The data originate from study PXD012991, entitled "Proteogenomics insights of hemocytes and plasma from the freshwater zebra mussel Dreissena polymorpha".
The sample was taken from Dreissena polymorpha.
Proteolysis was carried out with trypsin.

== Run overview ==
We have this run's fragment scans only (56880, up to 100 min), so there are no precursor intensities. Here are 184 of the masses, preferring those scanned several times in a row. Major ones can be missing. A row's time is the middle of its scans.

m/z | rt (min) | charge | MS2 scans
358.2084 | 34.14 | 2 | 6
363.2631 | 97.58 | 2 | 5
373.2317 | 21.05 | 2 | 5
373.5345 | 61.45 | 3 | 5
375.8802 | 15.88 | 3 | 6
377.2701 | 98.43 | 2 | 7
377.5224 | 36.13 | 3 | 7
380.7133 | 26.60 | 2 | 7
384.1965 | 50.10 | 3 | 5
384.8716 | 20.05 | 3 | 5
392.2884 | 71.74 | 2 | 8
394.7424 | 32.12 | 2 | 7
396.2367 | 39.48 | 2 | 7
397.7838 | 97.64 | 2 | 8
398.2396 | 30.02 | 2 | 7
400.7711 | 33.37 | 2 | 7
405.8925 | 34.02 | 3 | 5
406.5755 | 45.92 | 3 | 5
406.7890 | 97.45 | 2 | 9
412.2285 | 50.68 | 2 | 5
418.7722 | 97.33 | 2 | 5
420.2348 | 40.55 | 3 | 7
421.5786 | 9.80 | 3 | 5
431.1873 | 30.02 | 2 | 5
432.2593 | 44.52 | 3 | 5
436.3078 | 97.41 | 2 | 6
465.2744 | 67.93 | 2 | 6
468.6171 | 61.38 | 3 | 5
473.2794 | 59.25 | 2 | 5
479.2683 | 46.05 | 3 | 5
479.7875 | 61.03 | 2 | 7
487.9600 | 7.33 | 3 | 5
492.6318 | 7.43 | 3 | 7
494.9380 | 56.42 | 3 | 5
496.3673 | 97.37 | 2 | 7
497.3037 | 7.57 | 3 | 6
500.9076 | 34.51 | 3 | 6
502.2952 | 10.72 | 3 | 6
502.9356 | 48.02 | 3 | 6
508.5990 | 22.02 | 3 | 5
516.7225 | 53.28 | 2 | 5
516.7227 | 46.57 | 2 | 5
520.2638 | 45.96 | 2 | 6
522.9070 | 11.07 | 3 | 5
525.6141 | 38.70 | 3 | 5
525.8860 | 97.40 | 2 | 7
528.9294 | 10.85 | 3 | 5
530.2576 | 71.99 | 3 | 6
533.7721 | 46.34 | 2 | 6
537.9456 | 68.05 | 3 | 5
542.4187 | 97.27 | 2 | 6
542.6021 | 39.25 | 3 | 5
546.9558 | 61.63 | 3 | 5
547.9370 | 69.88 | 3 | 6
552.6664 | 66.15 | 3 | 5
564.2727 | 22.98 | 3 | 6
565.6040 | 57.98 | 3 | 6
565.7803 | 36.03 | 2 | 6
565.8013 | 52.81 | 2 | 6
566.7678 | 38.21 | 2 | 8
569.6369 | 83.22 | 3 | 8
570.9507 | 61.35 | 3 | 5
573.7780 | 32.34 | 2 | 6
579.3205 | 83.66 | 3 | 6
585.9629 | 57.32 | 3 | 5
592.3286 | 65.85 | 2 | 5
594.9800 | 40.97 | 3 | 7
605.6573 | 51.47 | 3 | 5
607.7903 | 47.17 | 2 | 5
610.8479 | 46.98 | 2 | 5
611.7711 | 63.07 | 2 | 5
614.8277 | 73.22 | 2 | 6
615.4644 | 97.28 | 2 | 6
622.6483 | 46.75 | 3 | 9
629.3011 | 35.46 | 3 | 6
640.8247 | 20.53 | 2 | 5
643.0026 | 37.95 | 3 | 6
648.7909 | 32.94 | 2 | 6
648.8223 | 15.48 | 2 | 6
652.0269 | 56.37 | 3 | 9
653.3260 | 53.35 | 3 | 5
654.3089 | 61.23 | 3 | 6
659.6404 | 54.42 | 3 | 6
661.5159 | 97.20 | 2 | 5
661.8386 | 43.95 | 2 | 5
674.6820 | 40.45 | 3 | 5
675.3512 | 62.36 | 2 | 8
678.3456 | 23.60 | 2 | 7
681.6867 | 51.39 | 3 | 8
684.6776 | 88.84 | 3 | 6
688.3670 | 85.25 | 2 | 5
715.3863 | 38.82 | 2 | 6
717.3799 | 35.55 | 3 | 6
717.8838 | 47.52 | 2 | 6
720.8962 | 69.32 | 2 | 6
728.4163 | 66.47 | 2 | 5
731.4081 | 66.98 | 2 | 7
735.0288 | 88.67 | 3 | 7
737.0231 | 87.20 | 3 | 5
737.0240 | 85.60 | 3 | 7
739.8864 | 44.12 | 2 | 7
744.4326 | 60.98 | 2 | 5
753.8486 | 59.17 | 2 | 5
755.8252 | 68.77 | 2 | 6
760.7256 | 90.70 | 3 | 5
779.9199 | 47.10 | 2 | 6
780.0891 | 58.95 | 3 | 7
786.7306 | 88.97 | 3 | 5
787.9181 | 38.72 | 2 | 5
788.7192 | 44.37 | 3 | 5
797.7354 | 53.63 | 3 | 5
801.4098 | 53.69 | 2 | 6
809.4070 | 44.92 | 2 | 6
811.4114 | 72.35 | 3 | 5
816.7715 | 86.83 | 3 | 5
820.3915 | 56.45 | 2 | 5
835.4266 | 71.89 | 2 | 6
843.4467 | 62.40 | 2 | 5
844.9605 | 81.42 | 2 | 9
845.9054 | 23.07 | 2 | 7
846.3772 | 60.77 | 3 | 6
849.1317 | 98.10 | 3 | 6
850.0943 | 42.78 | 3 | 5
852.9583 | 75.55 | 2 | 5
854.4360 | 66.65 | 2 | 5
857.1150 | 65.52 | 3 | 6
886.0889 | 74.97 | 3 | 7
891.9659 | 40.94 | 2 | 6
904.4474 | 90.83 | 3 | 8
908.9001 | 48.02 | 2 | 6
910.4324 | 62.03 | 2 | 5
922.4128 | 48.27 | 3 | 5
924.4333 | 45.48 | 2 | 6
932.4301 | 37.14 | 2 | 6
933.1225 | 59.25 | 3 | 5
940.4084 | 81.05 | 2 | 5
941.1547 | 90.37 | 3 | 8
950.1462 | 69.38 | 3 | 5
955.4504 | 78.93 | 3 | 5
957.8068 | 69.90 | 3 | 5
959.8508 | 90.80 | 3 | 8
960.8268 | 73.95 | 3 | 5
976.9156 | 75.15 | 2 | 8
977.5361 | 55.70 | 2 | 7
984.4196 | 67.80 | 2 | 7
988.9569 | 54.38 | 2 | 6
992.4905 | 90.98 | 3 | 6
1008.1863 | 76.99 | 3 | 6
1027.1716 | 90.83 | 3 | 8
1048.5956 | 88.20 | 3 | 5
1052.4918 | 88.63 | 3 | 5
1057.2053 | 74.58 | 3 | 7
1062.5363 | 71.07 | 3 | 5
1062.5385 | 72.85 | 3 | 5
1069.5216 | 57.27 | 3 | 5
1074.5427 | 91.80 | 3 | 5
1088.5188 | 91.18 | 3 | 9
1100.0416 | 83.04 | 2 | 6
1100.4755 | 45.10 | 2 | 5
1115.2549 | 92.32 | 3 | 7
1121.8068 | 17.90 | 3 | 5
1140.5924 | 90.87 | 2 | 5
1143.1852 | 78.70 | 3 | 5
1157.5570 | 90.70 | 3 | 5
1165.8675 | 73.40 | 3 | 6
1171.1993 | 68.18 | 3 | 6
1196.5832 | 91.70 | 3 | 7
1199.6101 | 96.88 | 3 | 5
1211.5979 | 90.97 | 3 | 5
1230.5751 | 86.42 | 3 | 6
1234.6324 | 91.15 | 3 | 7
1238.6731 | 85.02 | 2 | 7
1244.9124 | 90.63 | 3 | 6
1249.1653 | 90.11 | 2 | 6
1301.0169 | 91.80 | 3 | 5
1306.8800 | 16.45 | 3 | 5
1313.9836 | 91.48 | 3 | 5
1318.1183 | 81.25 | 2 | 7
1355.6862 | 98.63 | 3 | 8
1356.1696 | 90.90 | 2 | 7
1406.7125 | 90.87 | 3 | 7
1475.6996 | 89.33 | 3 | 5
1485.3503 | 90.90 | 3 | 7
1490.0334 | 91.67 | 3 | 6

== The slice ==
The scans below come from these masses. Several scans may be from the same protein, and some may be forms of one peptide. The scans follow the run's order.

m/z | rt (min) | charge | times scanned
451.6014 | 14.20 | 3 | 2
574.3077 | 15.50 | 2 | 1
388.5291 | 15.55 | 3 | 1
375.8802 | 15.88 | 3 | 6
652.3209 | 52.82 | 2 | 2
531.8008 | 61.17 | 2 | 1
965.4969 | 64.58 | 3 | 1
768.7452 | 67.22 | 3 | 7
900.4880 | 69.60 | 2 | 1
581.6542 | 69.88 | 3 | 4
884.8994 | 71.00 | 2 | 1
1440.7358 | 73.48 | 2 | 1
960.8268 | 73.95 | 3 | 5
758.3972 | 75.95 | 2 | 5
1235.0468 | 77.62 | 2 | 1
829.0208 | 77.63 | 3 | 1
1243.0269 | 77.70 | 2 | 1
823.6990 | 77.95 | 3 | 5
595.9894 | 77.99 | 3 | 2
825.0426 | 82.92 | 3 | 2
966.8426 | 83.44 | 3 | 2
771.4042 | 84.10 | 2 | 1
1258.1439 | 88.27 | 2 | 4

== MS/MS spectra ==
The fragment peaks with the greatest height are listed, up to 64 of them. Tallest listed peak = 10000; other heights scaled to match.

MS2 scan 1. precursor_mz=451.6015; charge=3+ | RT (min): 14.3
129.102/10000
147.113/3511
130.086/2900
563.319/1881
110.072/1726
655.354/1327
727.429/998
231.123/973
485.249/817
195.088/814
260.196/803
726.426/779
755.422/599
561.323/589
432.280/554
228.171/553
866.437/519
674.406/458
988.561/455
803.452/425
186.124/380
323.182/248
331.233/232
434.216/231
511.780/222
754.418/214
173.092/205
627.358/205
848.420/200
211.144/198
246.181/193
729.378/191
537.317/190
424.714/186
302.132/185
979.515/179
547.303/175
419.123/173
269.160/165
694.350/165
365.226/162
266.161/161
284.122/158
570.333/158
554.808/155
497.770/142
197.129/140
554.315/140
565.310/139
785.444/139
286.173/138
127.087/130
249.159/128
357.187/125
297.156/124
Interpreted peaks:
147.11: y_1
260.20: y_2
331.23: y_3
432.28: y_4
561.32: y_5
674.41: y_6
803.45: y_7
988.56: y_9
563.32: y_10^2
627.36: y_11^2
228.17: b_2
365.23: b_3
511.78: b_9^2
547.30: b_10^2
129.10: y_1-H2O
130.09: y_1-NH3
785.44: y_7-H2O
554.32: y_10-H2O^2
554.81: y_10-NH3^2
211.14: b_2-NH3
173.09: int. TA
186.12: int. GK
195.09: int. HG
266.16: int. KH
284.12: int. ETA-H2O
302.13: int. ETA
323.18: int. KHG
110.07: imm. H
Matches:
  VKHGKEIETAIK: secure, 99%
Further peaks fit a co-eluting peptide: RAEQLGVK/2 at m/z 450.77, with y_2 246.18, b_3 357.19, b_4 485.25, b_6 655.35, b_7 754.42

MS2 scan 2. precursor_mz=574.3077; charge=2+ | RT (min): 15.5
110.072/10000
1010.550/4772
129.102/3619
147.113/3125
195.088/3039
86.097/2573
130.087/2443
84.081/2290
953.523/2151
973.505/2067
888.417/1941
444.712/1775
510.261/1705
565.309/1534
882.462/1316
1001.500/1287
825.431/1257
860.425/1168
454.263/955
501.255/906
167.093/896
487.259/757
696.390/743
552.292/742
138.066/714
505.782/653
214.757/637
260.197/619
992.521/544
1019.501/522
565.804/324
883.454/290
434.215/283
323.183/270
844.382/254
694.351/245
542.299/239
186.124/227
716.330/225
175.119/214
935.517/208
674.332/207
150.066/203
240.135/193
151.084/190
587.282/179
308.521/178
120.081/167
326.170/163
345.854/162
Against scan 1, this peptide measures about 205.18 Da lighter. Recurring here: scan 1's y_1 and y_2. Shifted by that mass, divided by the ion's charge: that scan's b_10^2 to 444.71 (b_8^2 here).
Interpreted peaks:
147.11: y_1
260.20: y_2
696.39: y_6
825.43: y_7
953.52: y_8
1010.55: y_9
505.78: y_9^2
195.09: b_2
323.18: b_3
565.31: b_5
716.33: b_6
888.42: b_8
444.71: b_8^2
1001.50: b_9
501.26: b_9^2
129.10: y_1-H2O
130.09: y_1-NH3
935.52: y_8-H2O
434.22: b_4-H2O
167.09: a_2
860.43: a_8
973.51: a_9
186.12: int. GK
84.08: imm. K-NH3
86.10: imm. L/I
110.07: imm. H
Matches:
  HGKEIETAIK, carrying a sodium ion in place of a proton (+21.982 Da) at an undetermined site: probable, 90%

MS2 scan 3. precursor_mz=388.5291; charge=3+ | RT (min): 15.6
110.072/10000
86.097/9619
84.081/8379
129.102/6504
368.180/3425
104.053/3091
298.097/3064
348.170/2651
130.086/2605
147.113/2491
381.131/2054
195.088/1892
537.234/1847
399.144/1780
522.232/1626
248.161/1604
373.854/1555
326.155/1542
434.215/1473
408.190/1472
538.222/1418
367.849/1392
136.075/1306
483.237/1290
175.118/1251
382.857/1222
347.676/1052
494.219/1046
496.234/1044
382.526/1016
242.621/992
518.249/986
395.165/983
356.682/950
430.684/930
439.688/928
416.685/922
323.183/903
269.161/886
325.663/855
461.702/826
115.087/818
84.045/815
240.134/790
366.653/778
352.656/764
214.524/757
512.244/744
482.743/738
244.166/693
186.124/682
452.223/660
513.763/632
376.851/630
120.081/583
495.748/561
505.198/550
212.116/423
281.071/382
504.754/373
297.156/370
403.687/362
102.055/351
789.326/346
Against scan 2, this peptide measures about 15.96 Da heavier. The peaks in common include scan 2's b_2, b_3 and y_1. Shifted by that mass, divided by the ion's charge: scan 2's y_9^2 to 513.76.
Interpreted peaks:
147.11: y_1
356.68: y_6^2
513.76: y_9^2
195.09: b_2
323.18: b_3
452.22: b_4
366.65: b_6^2
129.10: y_1-H2O
130.09: y_1-NH3
347.68: y_6-H2O^2
348.17: y_6-NH3^2
504.75: y_9-H2O^2
434.22: b_4-H2O
382.53: precursor-H2O^3
382.86: precursor-NH3^3
538.22: int. KEIE[Cation:Ca]
84.05: imm. E-H2O
84.08: imm. K-NH3
86.10: imm. L/I
102.06: imm. E
110.07: imm. H
Matches:
  HGKEIETAIK and a calcium ion in place of two protons (+37.947 Da), position not fixed by the fragments: probable, 90%

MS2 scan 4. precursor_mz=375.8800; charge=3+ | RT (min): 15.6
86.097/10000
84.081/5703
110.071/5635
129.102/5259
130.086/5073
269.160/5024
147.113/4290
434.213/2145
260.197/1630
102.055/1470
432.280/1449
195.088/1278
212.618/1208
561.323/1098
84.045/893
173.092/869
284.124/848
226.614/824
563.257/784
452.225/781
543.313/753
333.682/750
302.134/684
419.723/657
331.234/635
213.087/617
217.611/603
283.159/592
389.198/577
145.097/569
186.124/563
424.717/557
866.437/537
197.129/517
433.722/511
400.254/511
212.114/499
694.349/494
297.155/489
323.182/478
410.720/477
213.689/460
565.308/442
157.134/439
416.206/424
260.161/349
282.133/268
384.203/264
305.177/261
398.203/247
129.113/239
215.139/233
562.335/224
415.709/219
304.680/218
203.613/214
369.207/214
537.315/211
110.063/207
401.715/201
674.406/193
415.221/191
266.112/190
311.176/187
Against scan 2, the neutral mass is about 21.98 Da lighter. The peaks in common include that scan's b_2, b_3, b_5, y_1 and y_2. Moved by the same mass, divided by the ion's charge: scan 2's b_6 to 694.35, b_8 to 866.44, b_8^2 to 433.72, y_6 to 674.41.
Interpreted peaks:
147.11: y_1
260.20: y_2
331.23: y_3
432.28: y_4
561.32: y_5
674.41: y_6
195.09: b_2
323.18: b_3
452.23: b_4
226.61: b_4^2
565.31: b_5
283.16: b_5^2
694.35: b_6
398.20: b_7^2
866.44: b_8
433.72: b_8^2
129.10: y_1-H2O
130.09: y_1-NH3
543.31: y_5-H2O
434.21: b_4-H2O
217.61: b_4-H2O^2
389.20: b_7-H2O^2
424.72: b_8-H2O^2
537.32: a_5
145.10: int. TA-CO
173.09: int. TA
186.12: int. GK
284.12: int. ETA-H2O
302.13: int. ETA
415.22: int. IETA
84.05: imm. E-H2O
84.08: imm. K-NH3
86.10: imm. L/I
102.06: imm. E
110.07: imm. H
Matches:
  HGKEIETAIK: secure, 99%

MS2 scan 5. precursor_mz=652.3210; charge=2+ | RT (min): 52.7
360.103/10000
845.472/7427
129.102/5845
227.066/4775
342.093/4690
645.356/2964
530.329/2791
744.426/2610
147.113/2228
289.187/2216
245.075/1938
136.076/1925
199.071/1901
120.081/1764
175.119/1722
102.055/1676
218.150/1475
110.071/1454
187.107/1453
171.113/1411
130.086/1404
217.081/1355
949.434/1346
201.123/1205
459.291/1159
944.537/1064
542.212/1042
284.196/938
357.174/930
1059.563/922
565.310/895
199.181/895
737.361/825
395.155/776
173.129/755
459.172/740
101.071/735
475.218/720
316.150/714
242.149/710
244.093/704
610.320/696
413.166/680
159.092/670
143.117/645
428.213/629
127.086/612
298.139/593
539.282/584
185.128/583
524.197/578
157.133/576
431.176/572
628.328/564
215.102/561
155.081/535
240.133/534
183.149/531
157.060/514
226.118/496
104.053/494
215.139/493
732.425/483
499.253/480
Interpreted peaks:
147.11: y_1
218.15: y_2
289.19: y_3
459.29: y_5
530.33: y_6
645.36: y_7
744.43: y_8
845.47: y_9
944.54: y_10
1059.56: y_11
245.08: b_2
360.10: b_3
459.17: b_4
129.10: y_1-H2O
130.09: y_1-NH3
201.12: y_2-NH3
628.33: y_7-NH3
227.07: b_2-H2O
342.09: b_3-H2O
542.21: b_5-H2O
102.06: a_1
217.08: a_2
431.18: a_4
143.12: int. GL-CO
157.13: int. LA-CO
171.11: int. GL
185.13: int. LA
187.11: int. DV-CO
215.10: int. DV
242.15: int. AGL
244.09: int. DAG
298.14: int. DVT-H2O
316.15: int. DVT
357.17: int. DAGL
Matches:
  [Acetyl]-SDDVTVDAGLAAK: probable, 85%

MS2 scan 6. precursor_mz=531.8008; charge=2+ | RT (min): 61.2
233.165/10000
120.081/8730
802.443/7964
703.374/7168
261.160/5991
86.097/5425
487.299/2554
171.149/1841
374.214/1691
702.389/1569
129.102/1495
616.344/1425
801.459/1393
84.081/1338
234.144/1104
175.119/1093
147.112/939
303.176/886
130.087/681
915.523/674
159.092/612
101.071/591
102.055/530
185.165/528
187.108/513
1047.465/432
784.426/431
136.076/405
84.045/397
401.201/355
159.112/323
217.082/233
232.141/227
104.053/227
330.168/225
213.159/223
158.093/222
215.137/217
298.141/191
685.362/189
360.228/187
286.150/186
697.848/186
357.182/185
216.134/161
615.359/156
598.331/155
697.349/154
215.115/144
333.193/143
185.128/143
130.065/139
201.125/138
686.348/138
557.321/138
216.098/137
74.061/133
Interpreted peaks:
175.12: y_1
232.14: y_2
303.18: y_3
374.21: y_4
487.30: y_5
616.34: y_6
703.37: y_7
802.44: y_8
915.52: y_9
261.16: b_2
360.23: b_3
158.09: y_1-NH3
215.12: y_2-NH3
286.15: y_3-NH3
685.36: y_7-H2O
686.35: y_7-NH3
784.43: y_8-H2O
233.17: a_2
159.11: int. VS-CO
185.13: int. LA
185.17: int. LV-CO
187.11: int. VS
213.16: int. LV
217.08: int. SQ[Deamidated]
330.17: int. SQ[Deamidated]L
401.20: int. SQ[Deamidated]LA
86.10: imm. L/I
120.08: imm. F
Matches:
  FLVSQ[Deamidated]LAAGR: secure, 99%

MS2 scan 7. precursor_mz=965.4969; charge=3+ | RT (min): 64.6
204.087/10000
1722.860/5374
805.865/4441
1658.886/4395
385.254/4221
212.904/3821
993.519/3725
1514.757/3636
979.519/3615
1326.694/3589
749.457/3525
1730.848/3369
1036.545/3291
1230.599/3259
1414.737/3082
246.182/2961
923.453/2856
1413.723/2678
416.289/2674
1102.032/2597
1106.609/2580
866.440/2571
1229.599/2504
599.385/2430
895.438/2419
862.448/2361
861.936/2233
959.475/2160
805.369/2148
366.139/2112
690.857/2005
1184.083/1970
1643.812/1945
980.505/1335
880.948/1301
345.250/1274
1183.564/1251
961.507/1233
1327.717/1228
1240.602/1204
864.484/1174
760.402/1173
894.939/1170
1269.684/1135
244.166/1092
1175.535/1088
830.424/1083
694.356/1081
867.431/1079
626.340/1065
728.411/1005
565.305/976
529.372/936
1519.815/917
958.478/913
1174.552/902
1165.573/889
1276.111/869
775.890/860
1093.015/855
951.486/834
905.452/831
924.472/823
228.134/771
Against scan 4, the neutral mass is about 1768.85 Da heavier. Recurring here: that scan's b_5, b_6 and b_8.
Interpreted peaks:
246.18: y_2
345.25: y_3
416.29: y_4
529.37: y_5
749.46: y_7
864.48: y_8
993.52: y_9
1106.61: y_10
1269.68: y_11
1326.69: y_12
1413.72: y_13
1514.76: y_14
1643.81: y_15
1730.85: y_16
958.48: y_17^2
1165.57: y_21^2
565.31: b_5
694.36: b_6
866.44: b_8
979.52: b_9
626.34: b_11^2
690.86: b_12^2
894.94: b_16^2
951.49: b_17^2
1102.03: b_20^2
1183.56: b_21^2
961.51: b_9-H2O
775.89: b_14-H2O^2
1093.02: b_20-H2O^2
1174.55: b_21-H2O^2
895.44: b_16^2 isotope
1414.74: y_13 isotope
Matches:
  HGKEIETAIK[Carbamidomethyl]SETSGYLEDGYLAVVK: probable, 90%

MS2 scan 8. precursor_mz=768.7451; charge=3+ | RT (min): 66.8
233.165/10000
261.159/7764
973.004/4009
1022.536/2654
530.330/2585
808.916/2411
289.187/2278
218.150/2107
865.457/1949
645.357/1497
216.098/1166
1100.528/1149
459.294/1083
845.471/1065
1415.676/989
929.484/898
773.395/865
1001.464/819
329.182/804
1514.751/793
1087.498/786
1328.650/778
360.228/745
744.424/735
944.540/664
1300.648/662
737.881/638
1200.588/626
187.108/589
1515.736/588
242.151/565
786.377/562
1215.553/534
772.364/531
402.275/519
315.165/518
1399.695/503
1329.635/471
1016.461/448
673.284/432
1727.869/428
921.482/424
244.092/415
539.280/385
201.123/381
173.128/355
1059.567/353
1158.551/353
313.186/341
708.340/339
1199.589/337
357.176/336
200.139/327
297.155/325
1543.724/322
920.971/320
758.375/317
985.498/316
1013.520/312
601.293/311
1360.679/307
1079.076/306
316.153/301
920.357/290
Compared with scan 5, the neutral mass is about 1000.59 Da heavier. Shared peaks include scan 5's y_3, y_5, y_6, y_7, y_8, y_9, y_10 and y_11. Shifted by that mass: scan 5's b_3 to 1360.68 (b_13 here).
Interpreted peaks:
218.15: y_2
289.19: y_3
402.28: y_4
459.29: y_5
530.33: y_6
645.36: y_7
744.42: y_8
845.47: y_9
944.54: y_10
1059.57: y_11
737.88: y_15^2
773.40: y_16^2
808.92: y_17^2
865.46: y_18^2
929.48: y_19^2
973.00: y_20^2
1022.54: y_21^2
1079.08: y_22^2
261.16: b_2
360.23: b_3
1360.68: b_13
200.14: y_2-H2O
201.12: y_2-NH3
920.97: y_19-NH3^2
233.17: a_2
187.11: int. VS
216.10: int. SQ
242.15: int. QL
244.09: int. DAG
297.16: int. VSQ-H2O
313.19: int. QLA
315.17: int. VSQ
316.15: int. DVT
329.18: int. SQL
357.18: int. DAGL
Matches:
  FLVSQLAAGRSDDVTVDAGLAAK: secure, 99%

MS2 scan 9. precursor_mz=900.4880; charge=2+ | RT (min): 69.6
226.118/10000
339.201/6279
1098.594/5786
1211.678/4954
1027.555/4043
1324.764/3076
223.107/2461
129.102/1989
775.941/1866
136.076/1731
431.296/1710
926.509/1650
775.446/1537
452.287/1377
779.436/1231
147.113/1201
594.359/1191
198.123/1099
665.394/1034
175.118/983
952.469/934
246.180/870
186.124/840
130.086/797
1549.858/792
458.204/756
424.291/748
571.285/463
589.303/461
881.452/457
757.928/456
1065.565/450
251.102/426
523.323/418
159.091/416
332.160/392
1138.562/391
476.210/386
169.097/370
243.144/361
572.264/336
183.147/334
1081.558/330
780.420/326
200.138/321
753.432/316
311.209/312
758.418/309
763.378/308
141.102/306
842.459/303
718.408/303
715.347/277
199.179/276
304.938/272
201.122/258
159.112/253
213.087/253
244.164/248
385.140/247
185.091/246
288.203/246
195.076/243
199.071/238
Interpreted peaks:
147.11: y_1
246.18: y_2
431.30: y_3
594.36: y_4
665.39: y_5
779.44: y_6
926.51: y_7
1027.56: y_8
1098.59: y_9
1211.68: y_10
1324.76: y_11
1549.86: y_13
775.45: y_13^2
251.10: b_2
476.21: b_4
589.30: b_5
129.10: y_1-H2O
130.09: y_1-NH3
1081.56: y_9-NH3
718.41: y_12-NH3^2
458.20: b_4-H2O
571.29: b_5-H2O
572.26: b_5-NH3
223.11: a_2
198.12: int. PQ-CO
226.12: int. PQ
339.20: int. PQL
452.29: int. PQLL
523.32: int. PQLLA
136.08: imm. Y
775.94: y_13^2 isotope
Matches:
  SYPQLLATFNAYK[Carbamidomethyl]VK: probable, 90%

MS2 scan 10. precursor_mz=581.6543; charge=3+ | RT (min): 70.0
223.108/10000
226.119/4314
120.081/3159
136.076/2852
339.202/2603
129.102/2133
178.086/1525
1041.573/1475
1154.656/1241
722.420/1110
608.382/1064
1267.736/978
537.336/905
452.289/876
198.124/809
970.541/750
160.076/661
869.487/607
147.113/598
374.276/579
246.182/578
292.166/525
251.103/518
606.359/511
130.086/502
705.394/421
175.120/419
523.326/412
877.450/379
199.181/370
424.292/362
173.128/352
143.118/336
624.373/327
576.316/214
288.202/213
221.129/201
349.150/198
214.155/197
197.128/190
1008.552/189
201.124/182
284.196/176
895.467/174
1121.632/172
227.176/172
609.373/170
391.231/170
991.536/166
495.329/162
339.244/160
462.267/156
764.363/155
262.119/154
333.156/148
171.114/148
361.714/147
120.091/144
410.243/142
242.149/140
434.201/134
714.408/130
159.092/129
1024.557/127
Relative to scan 9, this peptide measures about 57.02 Da lighter. Recurring here: scan 9's b_2, y_1 and y_2. Shifted by that mass: scan 9's y_3 to 374.28, y_4 to 537.34, y_5 to 608.38, y_6 to 722.42, y_7 to 869.49.
Interpreted peaks:
147.11: y_1
246.18: y_2
374.28: y_3
537.34: y_4
608.38: y_5
722.42: y_6
361.71: y_6^2
869.49: y_7
970.54: y_8
1041.57: y_9
1154.66: y_10
1267.74: y_11
251.10: b_2
129.10: y_1-H2O
130.09: y_1-NH3
705.39: y_6-NH3
223.11: a_2
198.12: int. PQ-CO
199.18: int. LL-CO
214.16: int. QL-CO
226.12: int. PQ
227.18: int. LL
242.15: int. QL
262.12: int. FN
292.17: int. YK
333.16: int. FNA
339.20: int. PQL
349.15: int. NAY
391.23: int. YKV
434.20: int. ATFN
452.29: int. PQLL
523.33: int. PQLLA
624.37: int. PQLLAT
120.08: imm. F
136.08: imm. Y
Matches:
  SYPQLLATFNAYKVK: secure, 99%

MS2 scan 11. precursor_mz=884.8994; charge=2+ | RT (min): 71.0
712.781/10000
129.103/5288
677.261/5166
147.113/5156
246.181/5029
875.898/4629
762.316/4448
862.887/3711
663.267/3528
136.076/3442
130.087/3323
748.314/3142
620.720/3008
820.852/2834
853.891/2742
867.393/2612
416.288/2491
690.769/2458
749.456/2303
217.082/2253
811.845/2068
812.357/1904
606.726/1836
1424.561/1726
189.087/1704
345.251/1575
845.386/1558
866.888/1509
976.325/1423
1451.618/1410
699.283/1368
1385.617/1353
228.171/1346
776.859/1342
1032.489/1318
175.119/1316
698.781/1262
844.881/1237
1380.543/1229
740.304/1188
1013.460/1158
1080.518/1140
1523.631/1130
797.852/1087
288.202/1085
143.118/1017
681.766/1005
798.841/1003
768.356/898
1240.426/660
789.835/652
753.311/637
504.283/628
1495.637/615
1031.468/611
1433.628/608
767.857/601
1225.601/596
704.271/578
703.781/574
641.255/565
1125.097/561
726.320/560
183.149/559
Against scan 7, this peptide measures about 1125.68 Da lighter. Recurring here: scan 7's y_2, y_3, y_4 and y_7.
Interpreted peaks:
147.11: y_1
246.18: y_2
345.25: y_3
416.29: y_4
749.46: y_7
1031.47: y_9
776.86: y_14^2
217.08: b_2
1240.43: b_11
1424.56: b_13
1523.63: b_14
129.10: y_1-H2O
130.09: y_1-NH3
228.17: y_2-H2O
1013.46: y_9-H2O
767.86: y_14-H2O^2
768.36: y_14-NH3^2
189.09: a_2
1495.64: a_14
875.90: precursor-H2O^2
136.08: imm. Y
Matches:
  SETSGYLEDGYLAVVK and a calcium ion in place of two protons (+37.947 Da), position not fixed by the fragments: probable, 90%

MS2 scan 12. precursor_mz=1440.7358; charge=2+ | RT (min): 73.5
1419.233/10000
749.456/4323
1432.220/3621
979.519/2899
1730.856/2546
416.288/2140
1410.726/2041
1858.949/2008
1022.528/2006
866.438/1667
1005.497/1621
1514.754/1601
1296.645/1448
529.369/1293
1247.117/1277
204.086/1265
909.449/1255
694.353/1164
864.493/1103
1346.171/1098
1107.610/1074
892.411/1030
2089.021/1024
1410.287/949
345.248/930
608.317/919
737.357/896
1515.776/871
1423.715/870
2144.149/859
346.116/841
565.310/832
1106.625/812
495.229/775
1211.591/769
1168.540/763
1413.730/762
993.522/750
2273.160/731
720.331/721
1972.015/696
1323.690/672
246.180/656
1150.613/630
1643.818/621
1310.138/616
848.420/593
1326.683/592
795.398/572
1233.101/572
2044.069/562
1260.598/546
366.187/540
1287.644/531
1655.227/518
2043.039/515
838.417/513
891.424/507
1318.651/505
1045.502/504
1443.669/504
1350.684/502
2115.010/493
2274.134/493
Against scan 7, the neutral mass is about 14.01 Da lighter. Shared peaks include scan 7's y_8, y_9, y_10, y_12, y_13, y_14, y_15 and y_16.
Interpreted peaks:
246.18: y_2
345.25: y_3
416.29: y_4
529.37: y_5
749.46: y_7
864.49: y_8
993.52: y_9
1106.63: y_10
1326.68: y_12
1413.73: y_13
1514.75: y_14
1643.82: y_15
1730.86: y_16
1858.95: y_17
1972.02: y_18
2043.04: y_19
2144.15: y_20
2273.16: y_21
366.19: b_3
495.23: b_4
608.32: b_5
737.36: b_6
838.42: b_7
909.45: b_8
1022.53: b_9
1150.61: b_10
1233.10: b_22^2
720.33: b_6-NH3
891.42: b_8-H2O
892.41: b_8-NH3
1005.50: b_9-NH3
2115.01: b_19-NH3
1432.22: precursor-NH3^2
Matches:
  HGK[Carbamyl]EIETAIKSETSGYLEDGYLAVVK: uncertain, 50%
  [Carbamyl]-HGKEIETAIKSETSGYLEDGYLAVVK: uncertain, 40%

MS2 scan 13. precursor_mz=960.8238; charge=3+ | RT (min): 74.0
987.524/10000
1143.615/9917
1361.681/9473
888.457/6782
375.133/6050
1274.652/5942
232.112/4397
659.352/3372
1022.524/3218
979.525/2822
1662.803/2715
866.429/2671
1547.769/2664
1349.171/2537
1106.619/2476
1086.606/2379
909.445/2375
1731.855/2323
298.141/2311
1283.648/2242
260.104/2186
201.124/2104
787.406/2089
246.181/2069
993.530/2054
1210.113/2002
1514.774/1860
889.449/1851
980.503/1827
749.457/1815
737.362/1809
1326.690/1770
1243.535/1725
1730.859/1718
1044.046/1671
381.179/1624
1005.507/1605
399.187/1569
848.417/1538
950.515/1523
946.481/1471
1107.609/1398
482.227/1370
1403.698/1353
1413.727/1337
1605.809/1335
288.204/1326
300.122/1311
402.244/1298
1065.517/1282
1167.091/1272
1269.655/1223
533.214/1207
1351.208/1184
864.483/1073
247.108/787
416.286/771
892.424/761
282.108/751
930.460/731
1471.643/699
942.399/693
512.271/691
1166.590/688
Against scan 7, this peptide measures about 14.02 Da lighter. Recurring here: that scan's y_7, y_8, y_9, y_10, y_12, y_13, y_14 and y_16.
Interpreted peaks:
246.18: y_2
416.29: y_4
749.46: y_7
864.48: y_8
993.53: y_9
1106.62: y_10
1269.66: y_11
1326.69: y_12
1413.73: y_13
1514.77: y_14
1730.86: y_16
737.36: b_6
909.45: b_8
1022.52: b_9
892.42: b_8-NH3
1005.51: b_9-NH3
1731.86: y_16 isotope
Matches:
  HGK[Carbamyl]EIETAIKSETSGYLEDGYLAVVK: favoured, 65%
  [Carbamyl]-HGKEIETAIKSETSGYLEDGYLAVVK: outside chance, 15%

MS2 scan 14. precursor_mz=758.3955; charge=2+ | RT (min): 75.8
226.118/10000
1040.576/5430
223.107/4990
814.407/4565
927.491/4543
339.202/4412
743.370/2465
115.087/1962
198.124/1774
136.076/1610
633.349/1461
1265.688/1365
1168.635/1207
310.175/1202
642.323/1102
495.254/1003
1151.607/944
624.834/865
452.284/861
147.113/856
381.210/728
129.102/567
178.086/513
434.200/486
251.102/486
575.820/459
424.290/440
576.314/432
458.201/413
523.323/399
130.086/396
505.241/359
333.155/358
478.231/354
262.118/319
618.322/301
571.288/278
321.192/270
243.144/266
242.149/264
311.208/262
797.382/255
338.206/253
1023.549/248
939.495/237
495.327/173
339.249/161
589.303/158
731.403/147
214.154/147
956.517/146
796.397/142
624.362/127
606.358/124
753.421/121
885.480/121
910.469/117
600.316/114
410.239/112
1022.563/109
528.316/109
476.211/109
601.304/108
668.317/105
Compared with scan 10, this peptide measures about 227.16 Da lighter. The peaks in common include that scan's b_2 and y_1. Shifted by that mass: that scan's y_4 to 310.18 (y_2 here), y_5 to 381.21 (y_3 here), y_6 to 495.25 (y_4 here), y_7 to 642.32 (y_5 here), y_8 to 743.37 (y_6 here).
Interpreted peaks:
147.11: y_1
310.18: y_2
381.21: y_3
495.25: y_4
642.32: y_5
743.37: y_6
814.41: y_7
927.49: y_8
1040.58: y_9
1168.64: y_10
1265.69: y_11
633.35: y_11^2
251.10: b_2
476.21: b_4
589.30: b_5
129.10: y_1-H2O
130.09: y_1-NH3
478.23: y_4-NH3
796.40: y_7-H2O
797.38: y_7-NH3
910.47: y_8-NH3
1022.56: y_9-H2O
1023.55: y_9-NH3
1151.61: y_10-NH3
575.82: y_10-H2O^2
576.31: y_10-NH3^2
624.83: y_11-NH3^2
458.20: b_4-H2O
571.29: b_5-H2O
223.11: a_2
198.12: int. PQ-CO
214.15: int. QL-CO
226.12: int. PQ
242.15: int. QL
262.12: int. FN
333.16: int. FNA
339.20: int. PQL
434.20: int. ATFN
452.28: int. PQLL
523.32: int. PQLLA
136.08: imm. Y
Matches:
  SYPQLLATFNAYK: secure, 99%

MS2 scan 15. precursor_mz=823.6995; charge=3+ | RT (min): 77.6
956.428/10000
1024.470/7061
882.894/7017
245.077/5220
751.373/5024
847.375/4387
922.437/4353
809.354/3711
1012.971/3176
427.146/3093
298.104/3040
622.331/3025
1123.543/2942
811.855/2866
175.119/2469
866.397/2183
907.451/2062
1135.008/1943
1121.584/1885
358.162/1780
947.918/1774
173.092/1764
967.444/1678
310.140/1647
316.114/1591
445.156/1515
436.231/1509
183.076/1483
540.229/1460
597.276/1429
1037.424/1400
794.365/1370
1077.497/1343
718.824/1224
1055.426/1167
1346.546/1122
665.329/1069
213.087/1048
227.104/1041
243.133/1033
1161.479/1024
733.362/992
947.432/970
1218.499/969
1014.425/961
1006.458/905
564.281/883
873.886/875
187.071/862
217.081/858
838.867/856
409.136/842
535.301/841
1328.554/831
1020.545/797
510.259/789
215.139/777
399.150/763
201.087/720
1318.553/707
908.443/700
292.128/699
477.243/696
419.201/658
Interpreted peaks:
175.12: y_1
436.23: y_3
535.30: y_4
622.33: y_5
751.37: y_6
866.40: y_7
967.44: y_8
1024.47: y_9
1123.54: y_10
811.86: y_14^2
882.89: y_16^2
956.43: y_17^2
1012.97: y_18^2
1077.50: y_19^2
1135.01: y_20^2
201.09: b_2
316.11: b_3
445.16: b_4
847.38: b_8
1055.43: b_10
1218.50: b_11
1346.55: b_12
419.20: y_3-NH3
733.36: y_6-H2O
1006.46: y_9-H2O
838.87: y_15-NH3^2
873.89: y_16-H2O^2
947.43: y_17-H2O^2
947.92: y_17-NH3^2
183.08: b_2-H2O
298.10: b_3-H2O
427.15: b_4-H2O
540.23: b_5-H2O
1037.42: b_10-H2O
1328.55: b_12-H2O
173.09: a_2
1318.55: a_12
187.07: int. AD
215.14: int. EL-CO
217.08: int. TD
243.13: int. EL
245.08: int. DE
292.13: int. YQ
358.16: int. DEL
Matches:
  EADELFAAGEYQVGTDESVFNR, carrying a sodium ion in place of a proton (+21.982 Da) at an undetermined site: probable, 90%

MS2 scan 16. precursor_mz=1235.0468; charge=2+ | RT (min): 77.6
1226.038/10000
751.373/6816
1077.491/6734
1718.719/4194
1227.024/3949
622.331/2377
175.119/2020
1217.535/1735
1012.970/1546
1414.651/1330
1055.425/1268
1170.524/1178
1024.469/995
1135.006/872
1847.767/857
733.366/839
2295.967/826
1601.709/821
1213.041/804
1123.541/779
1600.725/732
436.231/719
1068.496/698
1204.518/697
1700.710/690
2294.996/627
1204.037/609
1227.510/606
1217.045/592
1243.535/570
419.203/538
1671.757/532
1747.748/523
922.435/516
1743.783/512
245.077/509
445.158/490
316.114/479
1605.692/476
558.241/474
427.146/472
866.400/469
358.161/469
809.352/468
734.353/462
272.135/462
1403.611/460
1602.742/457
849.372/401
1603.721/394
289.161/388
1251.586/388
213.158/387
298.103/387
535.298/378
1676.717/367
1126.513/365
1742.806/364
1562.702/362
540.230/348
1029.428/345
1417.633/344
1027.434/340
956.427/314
Interpreted peaks: no ion series assigned
Matches: unidentified

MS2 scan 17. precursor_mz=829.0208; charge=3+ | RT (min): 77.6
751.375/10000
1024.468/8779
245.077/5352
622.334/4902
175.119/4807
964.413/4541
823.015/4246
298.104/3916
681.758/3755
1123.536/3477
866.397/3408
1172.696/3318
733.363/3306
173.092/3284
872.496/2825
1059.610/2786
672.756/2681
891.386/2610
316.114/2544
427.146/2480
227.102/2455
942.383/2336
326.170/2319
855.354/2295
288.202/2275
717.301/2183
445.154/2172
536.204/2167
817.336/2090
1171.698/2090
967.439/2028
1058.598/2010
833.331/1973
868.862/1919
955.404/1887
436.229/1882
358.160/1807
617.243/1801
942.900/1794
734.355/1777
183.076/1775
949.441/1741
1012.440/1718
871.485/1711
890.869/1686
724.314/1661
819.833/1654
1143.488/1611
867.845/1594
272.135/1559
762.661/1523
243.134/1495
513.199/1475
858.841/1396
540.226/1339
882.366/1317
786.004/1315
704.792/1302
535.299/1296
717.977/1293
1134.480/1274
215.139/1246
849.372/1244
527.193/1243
Compared with scan 15, this peptide measures about 15.96 Da heavier. Shared peaks include scan 15's y_3, y_4, y_5, y_6, y_7, y_8, y_9 and y_10. Moved by the same mass, divided by the ion's charge: that scan's y_14^2 to 819.83, y_16^2 to 890.87, y_17^2 to 964.41.
Interpreted peaks:
175.12: y_1
436.23: y_3
535.30: y_4
622.33: y_5
751.38: y_6
866.40: y_7
967.44: y_8
1024.47: y_9
1123.54: y_10
819.83: y_14^2
855.35: y_15^2
890.87: y_16^2
964.41: y_17^2
786.00: y_21^3
316.11: b_3
445.15: b_4
272.14: y_2-NH3
733.36: y_6-H2O
734.36: y_6-NH3
849.37: y_7-NH3
949.44: y_8-H2O
882.37: y_16-NH3^2
955.40: y_17-H2O^2
1012.44: y_18-NH3^2
1134.48: y_20-NH3^2
183.08: b_2-H2O
298.10: b_3-H2O
427.15: b_4-H2O
540.23: b_5-H2O
173.09: a_2
823.02: precursor-H2O^3
215.14: int. EL-CO
243.13: int. EL
245.08: int. DE
358.16: int. DEL
Matches:
  EADELFAAGEYQVGTDESVFNR, carrying a calcium ion in place of two protons (+37.947 Da) at an undetermined site: probable, 90%

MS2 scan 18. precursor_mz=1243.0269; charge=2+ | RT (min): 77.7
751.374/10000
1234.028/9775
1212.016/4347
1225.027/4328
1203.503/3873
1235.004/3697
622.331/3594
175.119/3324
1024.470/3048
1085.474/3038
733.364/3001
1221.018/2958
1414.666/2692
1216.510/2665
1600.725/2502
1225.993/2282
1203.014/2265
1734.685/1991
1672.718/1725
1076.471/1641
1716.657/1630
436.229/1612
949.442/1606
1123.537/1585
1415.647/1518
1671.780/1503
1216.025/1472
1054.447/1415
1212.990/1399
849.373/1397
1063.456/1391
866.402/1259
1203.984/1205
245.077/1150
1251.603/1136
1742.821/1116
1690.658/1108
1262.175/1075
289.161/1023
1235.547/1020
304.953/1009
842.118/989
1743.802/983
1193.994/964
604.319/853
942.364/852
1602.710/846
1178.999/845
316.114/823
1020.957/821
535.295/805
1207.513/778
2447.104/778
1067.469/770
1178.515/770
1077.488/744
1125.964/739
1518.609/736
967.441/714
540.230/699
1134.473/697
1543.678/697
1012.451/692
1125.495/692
Same neutral mass as scan 17, in a different charge state and at about the same time. A modification may sit on another residue here, which would move the fragments between the two sites. Recurring here: that scan's y_3, y_4, y_5, y_6, y_7, y_8, y_9 and y_10.
Interpreted peaks:
175.12: y_1
289.16: y_2
436.23: y_3
535.30: y_4
622.33: y_5
751.37: y_6
866.40: y_7
967.44: y_8
1024.47: y_9
1123.54: y_10
1251.60: y_11
1414.67: y_12
1600.73: y_14
1671.78: y_15
1742.82: y_16
1085.47: y_19^2
1178.52: y_21^2
316.11: b_3
942.36: b_9
1518.61: b_14
1734.69: b_16
604.32: y_5-H2O
733.36: y_6-H2O
849.37: y_7-NH3
949.44: y_8-H2O
1076.47: y_19-H2O^2
1134.47: y_20-NH3^2
1716.66: b_16-H2O
1234.03: precursor-H2O^2
245.08: int. DE
Matches:
  EADELFAAGEYQVGTDESVFNR, carrying a calcium ion in place of two protons (+37.947 Da) at an undetermined site: probable, 90%

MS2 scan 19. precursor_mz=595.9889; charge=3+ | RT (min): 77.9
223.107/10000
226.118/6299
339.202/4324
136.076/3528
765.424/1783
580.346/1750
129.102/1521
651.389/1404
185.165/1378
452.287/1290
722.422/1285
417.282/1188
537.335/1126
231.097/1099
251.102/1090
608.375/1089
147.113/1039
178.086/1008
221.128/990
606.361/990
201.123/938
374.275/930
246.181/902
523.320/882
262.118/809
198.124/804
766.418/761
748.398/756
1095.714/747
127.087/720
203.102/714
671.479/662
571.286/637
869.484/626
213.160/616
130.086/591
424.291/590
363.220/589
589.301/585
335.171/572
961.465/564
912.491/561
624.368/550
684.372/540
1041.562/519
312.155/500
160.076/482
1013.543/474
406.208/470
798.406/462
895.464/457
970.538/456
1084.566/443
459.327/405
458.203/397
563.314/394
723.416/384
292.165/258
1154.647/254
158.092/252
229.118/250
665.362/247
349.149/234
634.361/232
Against scan 9, the neutral mass is about 14.02 Da lighter. The peaks in common include that scan's b_2, b_5, y_1 and y_2. Moved by the same mass: scan 9's y_3 to 417.28, y_4 to 580.35, y_5 to 651.39, y_6 to 765.42, y_7 to 912.49.
Interpreted peaks:
147.11: y_1
246.18: y_2
417.28: y_3
580.35: y_4
651.39: y_5
765.42: y_6
912.49: y_7
1013.54: y_8
1084.57: y_9
251.10: b_2
589.30: b_5
129.10: y_1-H2O
130.09: y_1-NH3
563.31: y_4-NH3
634.36: y_5-NH3
748.40: y_6-NH3
895.46: y_7-NH3
458.20: b_4-H2O
571.29: b_5-H2O
684.37: b_6-H2O
223.11: a_2
198.12: int. PQ-CO
226.12: int. PQ
262.12: int. FN
335.17: int. YK[Carbamyl]
339.20: int. PQL
349.15: int. NAY
406.21: int. AYK[Carbamyl]
452.29: int. PQLL
523.32: int. PQLLA
624.37: int. PQLLAT
136.08: imm. Y
Matches:
  SYPQLLATFNAYK[Carbamyl]VK: probable, 90%

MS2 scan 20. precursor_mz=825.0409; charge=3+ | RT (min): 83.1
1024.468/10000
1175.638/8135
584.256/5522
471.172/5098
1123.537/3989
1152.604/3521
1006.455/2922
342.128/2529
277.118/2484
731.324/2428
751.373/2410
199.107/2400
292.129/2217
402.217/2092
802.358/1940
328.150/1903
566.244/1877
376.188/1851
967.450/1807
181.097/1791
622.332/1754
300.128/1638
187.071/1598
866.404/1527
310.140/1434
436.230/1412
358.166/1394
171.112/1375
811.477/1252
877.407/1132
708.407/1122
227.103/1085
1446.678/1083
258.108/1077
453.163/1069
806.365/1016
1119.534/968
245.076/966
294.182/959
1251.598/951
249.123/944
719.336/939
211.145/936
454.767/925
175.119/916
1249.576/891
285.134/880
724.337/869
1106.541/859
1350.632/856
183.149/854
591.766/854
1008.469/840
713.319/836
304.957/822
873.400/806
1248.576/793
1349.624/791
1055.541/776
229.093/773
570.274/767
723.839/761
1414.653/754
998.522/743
Compared with scan 15, this peptide measures about 4.02 Da heavier. The peaks in common include scan 15's y_1, y_3, y_5, y_6, y_7, y_8, y_9 and y_10.
Interpreted peaks:
175.12: y_1
436.23: y_3
622.33: y_5
751.37: y_6
376.19: y_6^2
866.40: y_7
967.45: y_8
1024.47: y_9
1123.54: y_10
1251.60: y_11
1414.65: y_12
227.10: b_2
342.13: b_3
471.17: b_4
584.26: b_5
731.32: b_6
802.36: b_7
873.40: b_8
1006.46: y_9-H2O
453.16: b_4-H2O
566.24: b_5-H2O
713.32: b_6-H2O
199.11: a_2
187.07: int. AD
245.08: int. DE
258.11: int. AGE
292.13: int. YQ
Matches:
  [Delta:H(2)C(2)]-EADELFAAGEYQVGTDESVFNR: probable, 90%

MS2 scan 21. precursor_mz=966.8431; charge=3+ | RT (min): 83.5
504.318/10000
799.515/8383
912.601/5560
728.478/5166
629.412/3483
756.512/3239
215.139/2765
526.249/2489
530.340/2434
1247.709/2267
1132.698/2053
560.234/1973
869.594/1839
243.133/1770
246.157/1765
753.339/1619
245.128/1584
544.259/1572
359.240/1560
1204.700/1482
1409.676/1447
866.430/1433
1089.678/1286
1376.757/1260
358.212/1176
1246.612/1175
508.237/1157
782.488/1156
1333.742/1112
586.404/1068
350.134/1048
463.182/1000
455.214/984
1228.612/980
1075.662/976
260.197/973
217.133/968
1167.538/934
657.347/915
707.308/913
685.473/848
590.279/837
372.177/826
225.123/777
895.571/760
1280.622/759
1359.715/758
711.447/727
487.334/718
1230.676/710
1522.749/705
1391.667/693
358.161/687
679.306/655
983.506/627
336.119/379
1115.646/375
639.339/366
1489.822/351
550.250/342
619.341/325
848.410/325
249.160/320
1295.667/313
Interpreted peaks:
246.16: y_2
359.24: y_3
530.34: y_4
629.41: y_5
728.48: y_6
799.52: y_7
912.60: y_8
1075.66: y_9
1132.70: y_10
1247.71: y_11
1376.76: y_12
1489.82: y_13
243.13: b_2
372.18: b_3
544.26: b_5
657.35: b_6
1246.61: b_12
1409.68: b_13
1522.75: b_14
711.45: y_6-NH3
782.49: y_7-NH3
895.57: y_8-NH3
1115.65: y_10-NH3
1230.68: y_11-NH3
1359.72: y_12-NH3
225.12: b_2-H2O
455.21: b_4-H2O
526.25: b_5-H2O
639.34: b_6-H2O
983.51: b_9-H2O
1228.61: b_12-H2O
1391.67: b_13-H2O
215.14: a_2
336.12: int. DGY
358.16: int. LED
Matches:
  EIETAIKSETSGYLEDGYLAVVK[Carbamyl]LAR: probable, 90%

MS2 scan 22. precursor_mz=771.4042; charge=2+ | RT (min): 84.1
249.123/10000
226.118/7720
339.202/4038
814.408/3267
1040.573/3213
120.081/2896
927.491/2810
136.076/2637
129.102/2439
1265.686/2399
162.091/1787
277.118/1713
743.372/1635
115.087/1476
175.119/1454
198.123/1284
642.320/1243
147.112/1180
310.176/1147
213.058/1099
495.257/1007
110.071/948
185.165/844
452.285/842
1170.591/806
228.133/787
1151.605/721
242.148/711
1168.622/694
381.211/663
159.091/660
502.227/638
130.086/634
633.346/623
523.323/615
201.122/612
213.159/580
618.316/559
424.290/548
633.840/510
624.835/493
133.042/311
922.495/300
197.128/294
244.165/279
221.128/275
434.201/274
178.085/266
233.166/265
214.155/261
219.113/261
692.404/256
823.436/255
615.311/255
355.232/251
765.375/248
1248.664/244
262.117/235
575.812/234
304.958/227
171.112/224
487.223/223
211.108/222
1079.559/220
Compared with scan 14, this peptide measures about 26.02 Da heavier. Recurring here: that scan's y_5, y_6, y_7, y_8, y_9, y_10, y_11 and y_11^2. Shifted by that mass: scan 14's b_2 to 277.12, b_4 to 502.23, b_5 to 615.31.
Interpreted peaks:
147.11: y_1
310.18: y_2
381.21: y_3
495.26: y_4
642.32: y_5
743.37: y_6
814.41: y_7
927.49: y_8
1040.57: y_9
1168.62: y_10
1265.69: y_11
633.35: y_11^2
277.12: b_2
502.23: b_4
615.31: b_5
129.10: y_1-H2O
130.09: y_1-NH3
1151.61: y_10-NH3
575.81: y_10-H2O^2
1248.66: y_11-NH3
624.84: y_11-NH3^2
249.12: a_2
198.12: int. PQ-CO
214.16: int. QL-CO
226.12: int. PQ
242.15: int. QL
262.12: int. FN
339.20: int. PQL
355.23: int. QLL
434.20: int. ATFN
452.29: int. PQLL
523.32: int. PQLLA
120.08: imm. F
136.08: imm. Y
Matches:
  [Delta:H(2)C(2)]-SYPQLLATFNAYK: favoured, 80%

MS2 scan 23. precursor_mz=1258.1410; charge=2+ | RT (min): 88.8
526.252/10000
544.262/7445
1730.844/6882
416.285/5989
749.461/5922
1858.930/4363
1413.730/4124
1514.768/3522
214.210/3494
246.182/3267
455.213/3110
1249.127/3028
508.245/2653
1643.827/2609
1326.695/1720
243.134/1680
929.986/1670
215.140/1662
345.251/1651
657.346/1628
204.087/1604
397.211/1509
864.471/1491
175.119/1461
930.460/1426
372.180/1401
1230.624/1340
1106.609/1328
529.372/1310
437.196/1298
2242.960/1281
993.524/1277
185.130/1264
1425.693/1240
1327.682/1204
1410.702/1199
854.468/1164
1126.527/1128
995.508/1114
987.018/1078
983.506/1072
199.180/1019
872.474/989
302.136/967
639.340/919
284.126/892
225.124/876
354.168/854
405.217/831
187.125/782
Compared with scan 7, this peptide measures about 379.20 Da lighter. Recurring here: scan 7's y_7, y_9, y_10, y_12, y_13, y_14, y_15 and y_16.
Interpreted peaks:
246.18: y_2
345.25: y_3
416.29: y_4
529.37: y_5
749.46: y_7
993.52: y_9
1106.61: y_10
1326.70: y_12
1413.73: y_13
1514.77: y_14
1643.83: y_15
1730.84: y_16
1858.93: y_17
929.99: y_17^2
243.13: b_2
372.18: b_3
544.26: b_5
657.35: b_6
872.47: b_8
225.12: b_2-H2O
354.17: b_3-H2O
455.21: b_4-H2O
526.25: b_5-H2O
639.34: b_6-H2O
854.47: b_8-H2O
983.51: b_9-H2O
215.14: a_2
1249.13: precursor-H2O^2
185.13: int. AI
284.13: int. ETA-H2O
302.14: int. ETA
Matches:
  EIETAIKSETSGYLEDGYLAVVK: secure, 99%

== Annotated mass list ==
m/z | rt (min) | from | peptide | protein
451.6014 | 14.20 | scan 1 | VKHGKEIETAIK | Annexin (A0A9D4R6A9)
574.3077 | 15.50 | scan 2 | HGKEIETAIK + a sodium ion in place of a proton (+21.982 Da) (site open) | Annexin (A0A9D4R6A9)
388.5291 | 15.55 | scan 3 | HGKEIETAIK with a calcium ion in place of two protons (+37.947 Da); the site is not settled | Annexin (A0A9D4R6A9)
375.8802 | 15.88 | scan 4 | HGKEIETAIK | Annexin (A0A9D4R6A9)
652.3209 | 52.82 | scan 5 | [Acetyl]-SDDVTVDAGLAAK | Annexin (A0A9D4R6A9)
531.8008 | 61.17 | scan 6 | FLVSQ[Deamidated]LAAGR | Annexin (A0A9D4R6A9)
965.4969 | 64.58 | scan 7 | HGKEIETAIK[Carbamidomethyl]SETSGYLEDGYLAVVK | Annexin (A0A9D4R6A9)
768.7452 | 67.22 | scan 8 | FLVSQLAAGRSDDVTVDAGLAAK | Annexin (A0A9D4R6A9)
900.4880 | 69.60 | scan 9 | SYPQLLATFNAYK[Carbamidomethyl]VK | Annexin (A0A9D4R6A9)
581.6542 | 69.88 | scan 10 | SYPQLLATFNAYKVK | Annexin (A0A9D4R6A9)
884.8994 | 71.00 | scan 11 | SETSGYLEDGYLAVVK with a calcium ion in place of two protons (+37.947 Da) (unlocalised) | Annexin (A0A9D4R6A9)
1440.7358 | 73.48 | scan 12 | HGK[Carbamyl]EIETAIKSETSGYLEDGYLAVVK (site uncertain) | Annexin (A0A9D4R6A9)
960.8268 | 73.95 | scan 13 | HGK[Carbamyl]EIETAIKSETSGYLEDGYLAVVK (uncertain) | Annexin (A0A9D4R6A9), if the peptide is right
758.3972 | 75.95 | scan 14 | SYPQLLATFNAYK | Annexin (A0A9D4R6A9)
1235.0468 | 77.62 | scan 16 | no label | -
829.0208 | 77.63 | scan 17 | EADELFAAGEYQVGTDESVFNR, carrying a calcium ion in place of two protons (+37.947 Da) at an undetermined site | Annexin (A0A9D4R6A9)
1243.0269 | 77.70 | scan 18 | EADELFAAGEYQVGTDESVFNR plus a calcium ion in place of two protons (+37.947 Da), site not determined | Annexin (A0A9D4R6A9)
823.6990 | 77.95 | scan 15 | EADELFAAGEYQVGTDESVFNR, carrying a sodium ion in place of a proton (+21.982 Da) at an undetermined site | Annexin (A0A9D4R6A9)
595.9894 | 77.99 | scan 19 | SYPQLLATFNAYK[Carbamyl]VK | Annexin (A0A9D4R6A9)
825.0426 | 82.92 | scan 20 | [Delta:H(2)C(2)]-EADELFAAGEYQVGTDESVFNR | Annexin (A0A9D4R6A9)
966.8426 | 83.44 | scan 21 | EIETAIKSETSGYLEDGYLAVVK[Carbamyl]LAR | Annexin (A0A9D4R6A9)
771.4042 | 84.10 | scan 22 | [Delta:H(2)C(2)]-SYPQLLATFNAYK (uncertain) | Annexin (A0A9D4R6A9), if the peptide is right
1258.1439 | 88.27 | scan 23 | EIETAIKSETSGYLEDGYLAVVK | Annexin (A0A9D4R6A9)

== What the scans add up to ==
- Scans 1, 2, 3, 4, 5, 6, 7, 8, 9, 10, 11, 12, 14, 15, 17, 18, 19, 20, 21 and 23: 12 peptides of Annexin (DPMN_098065, A0A9D4R6A9). These scans cover residues 161-205 and 211-254 of its 328 residues. Scans 13 and 22 may belong here too.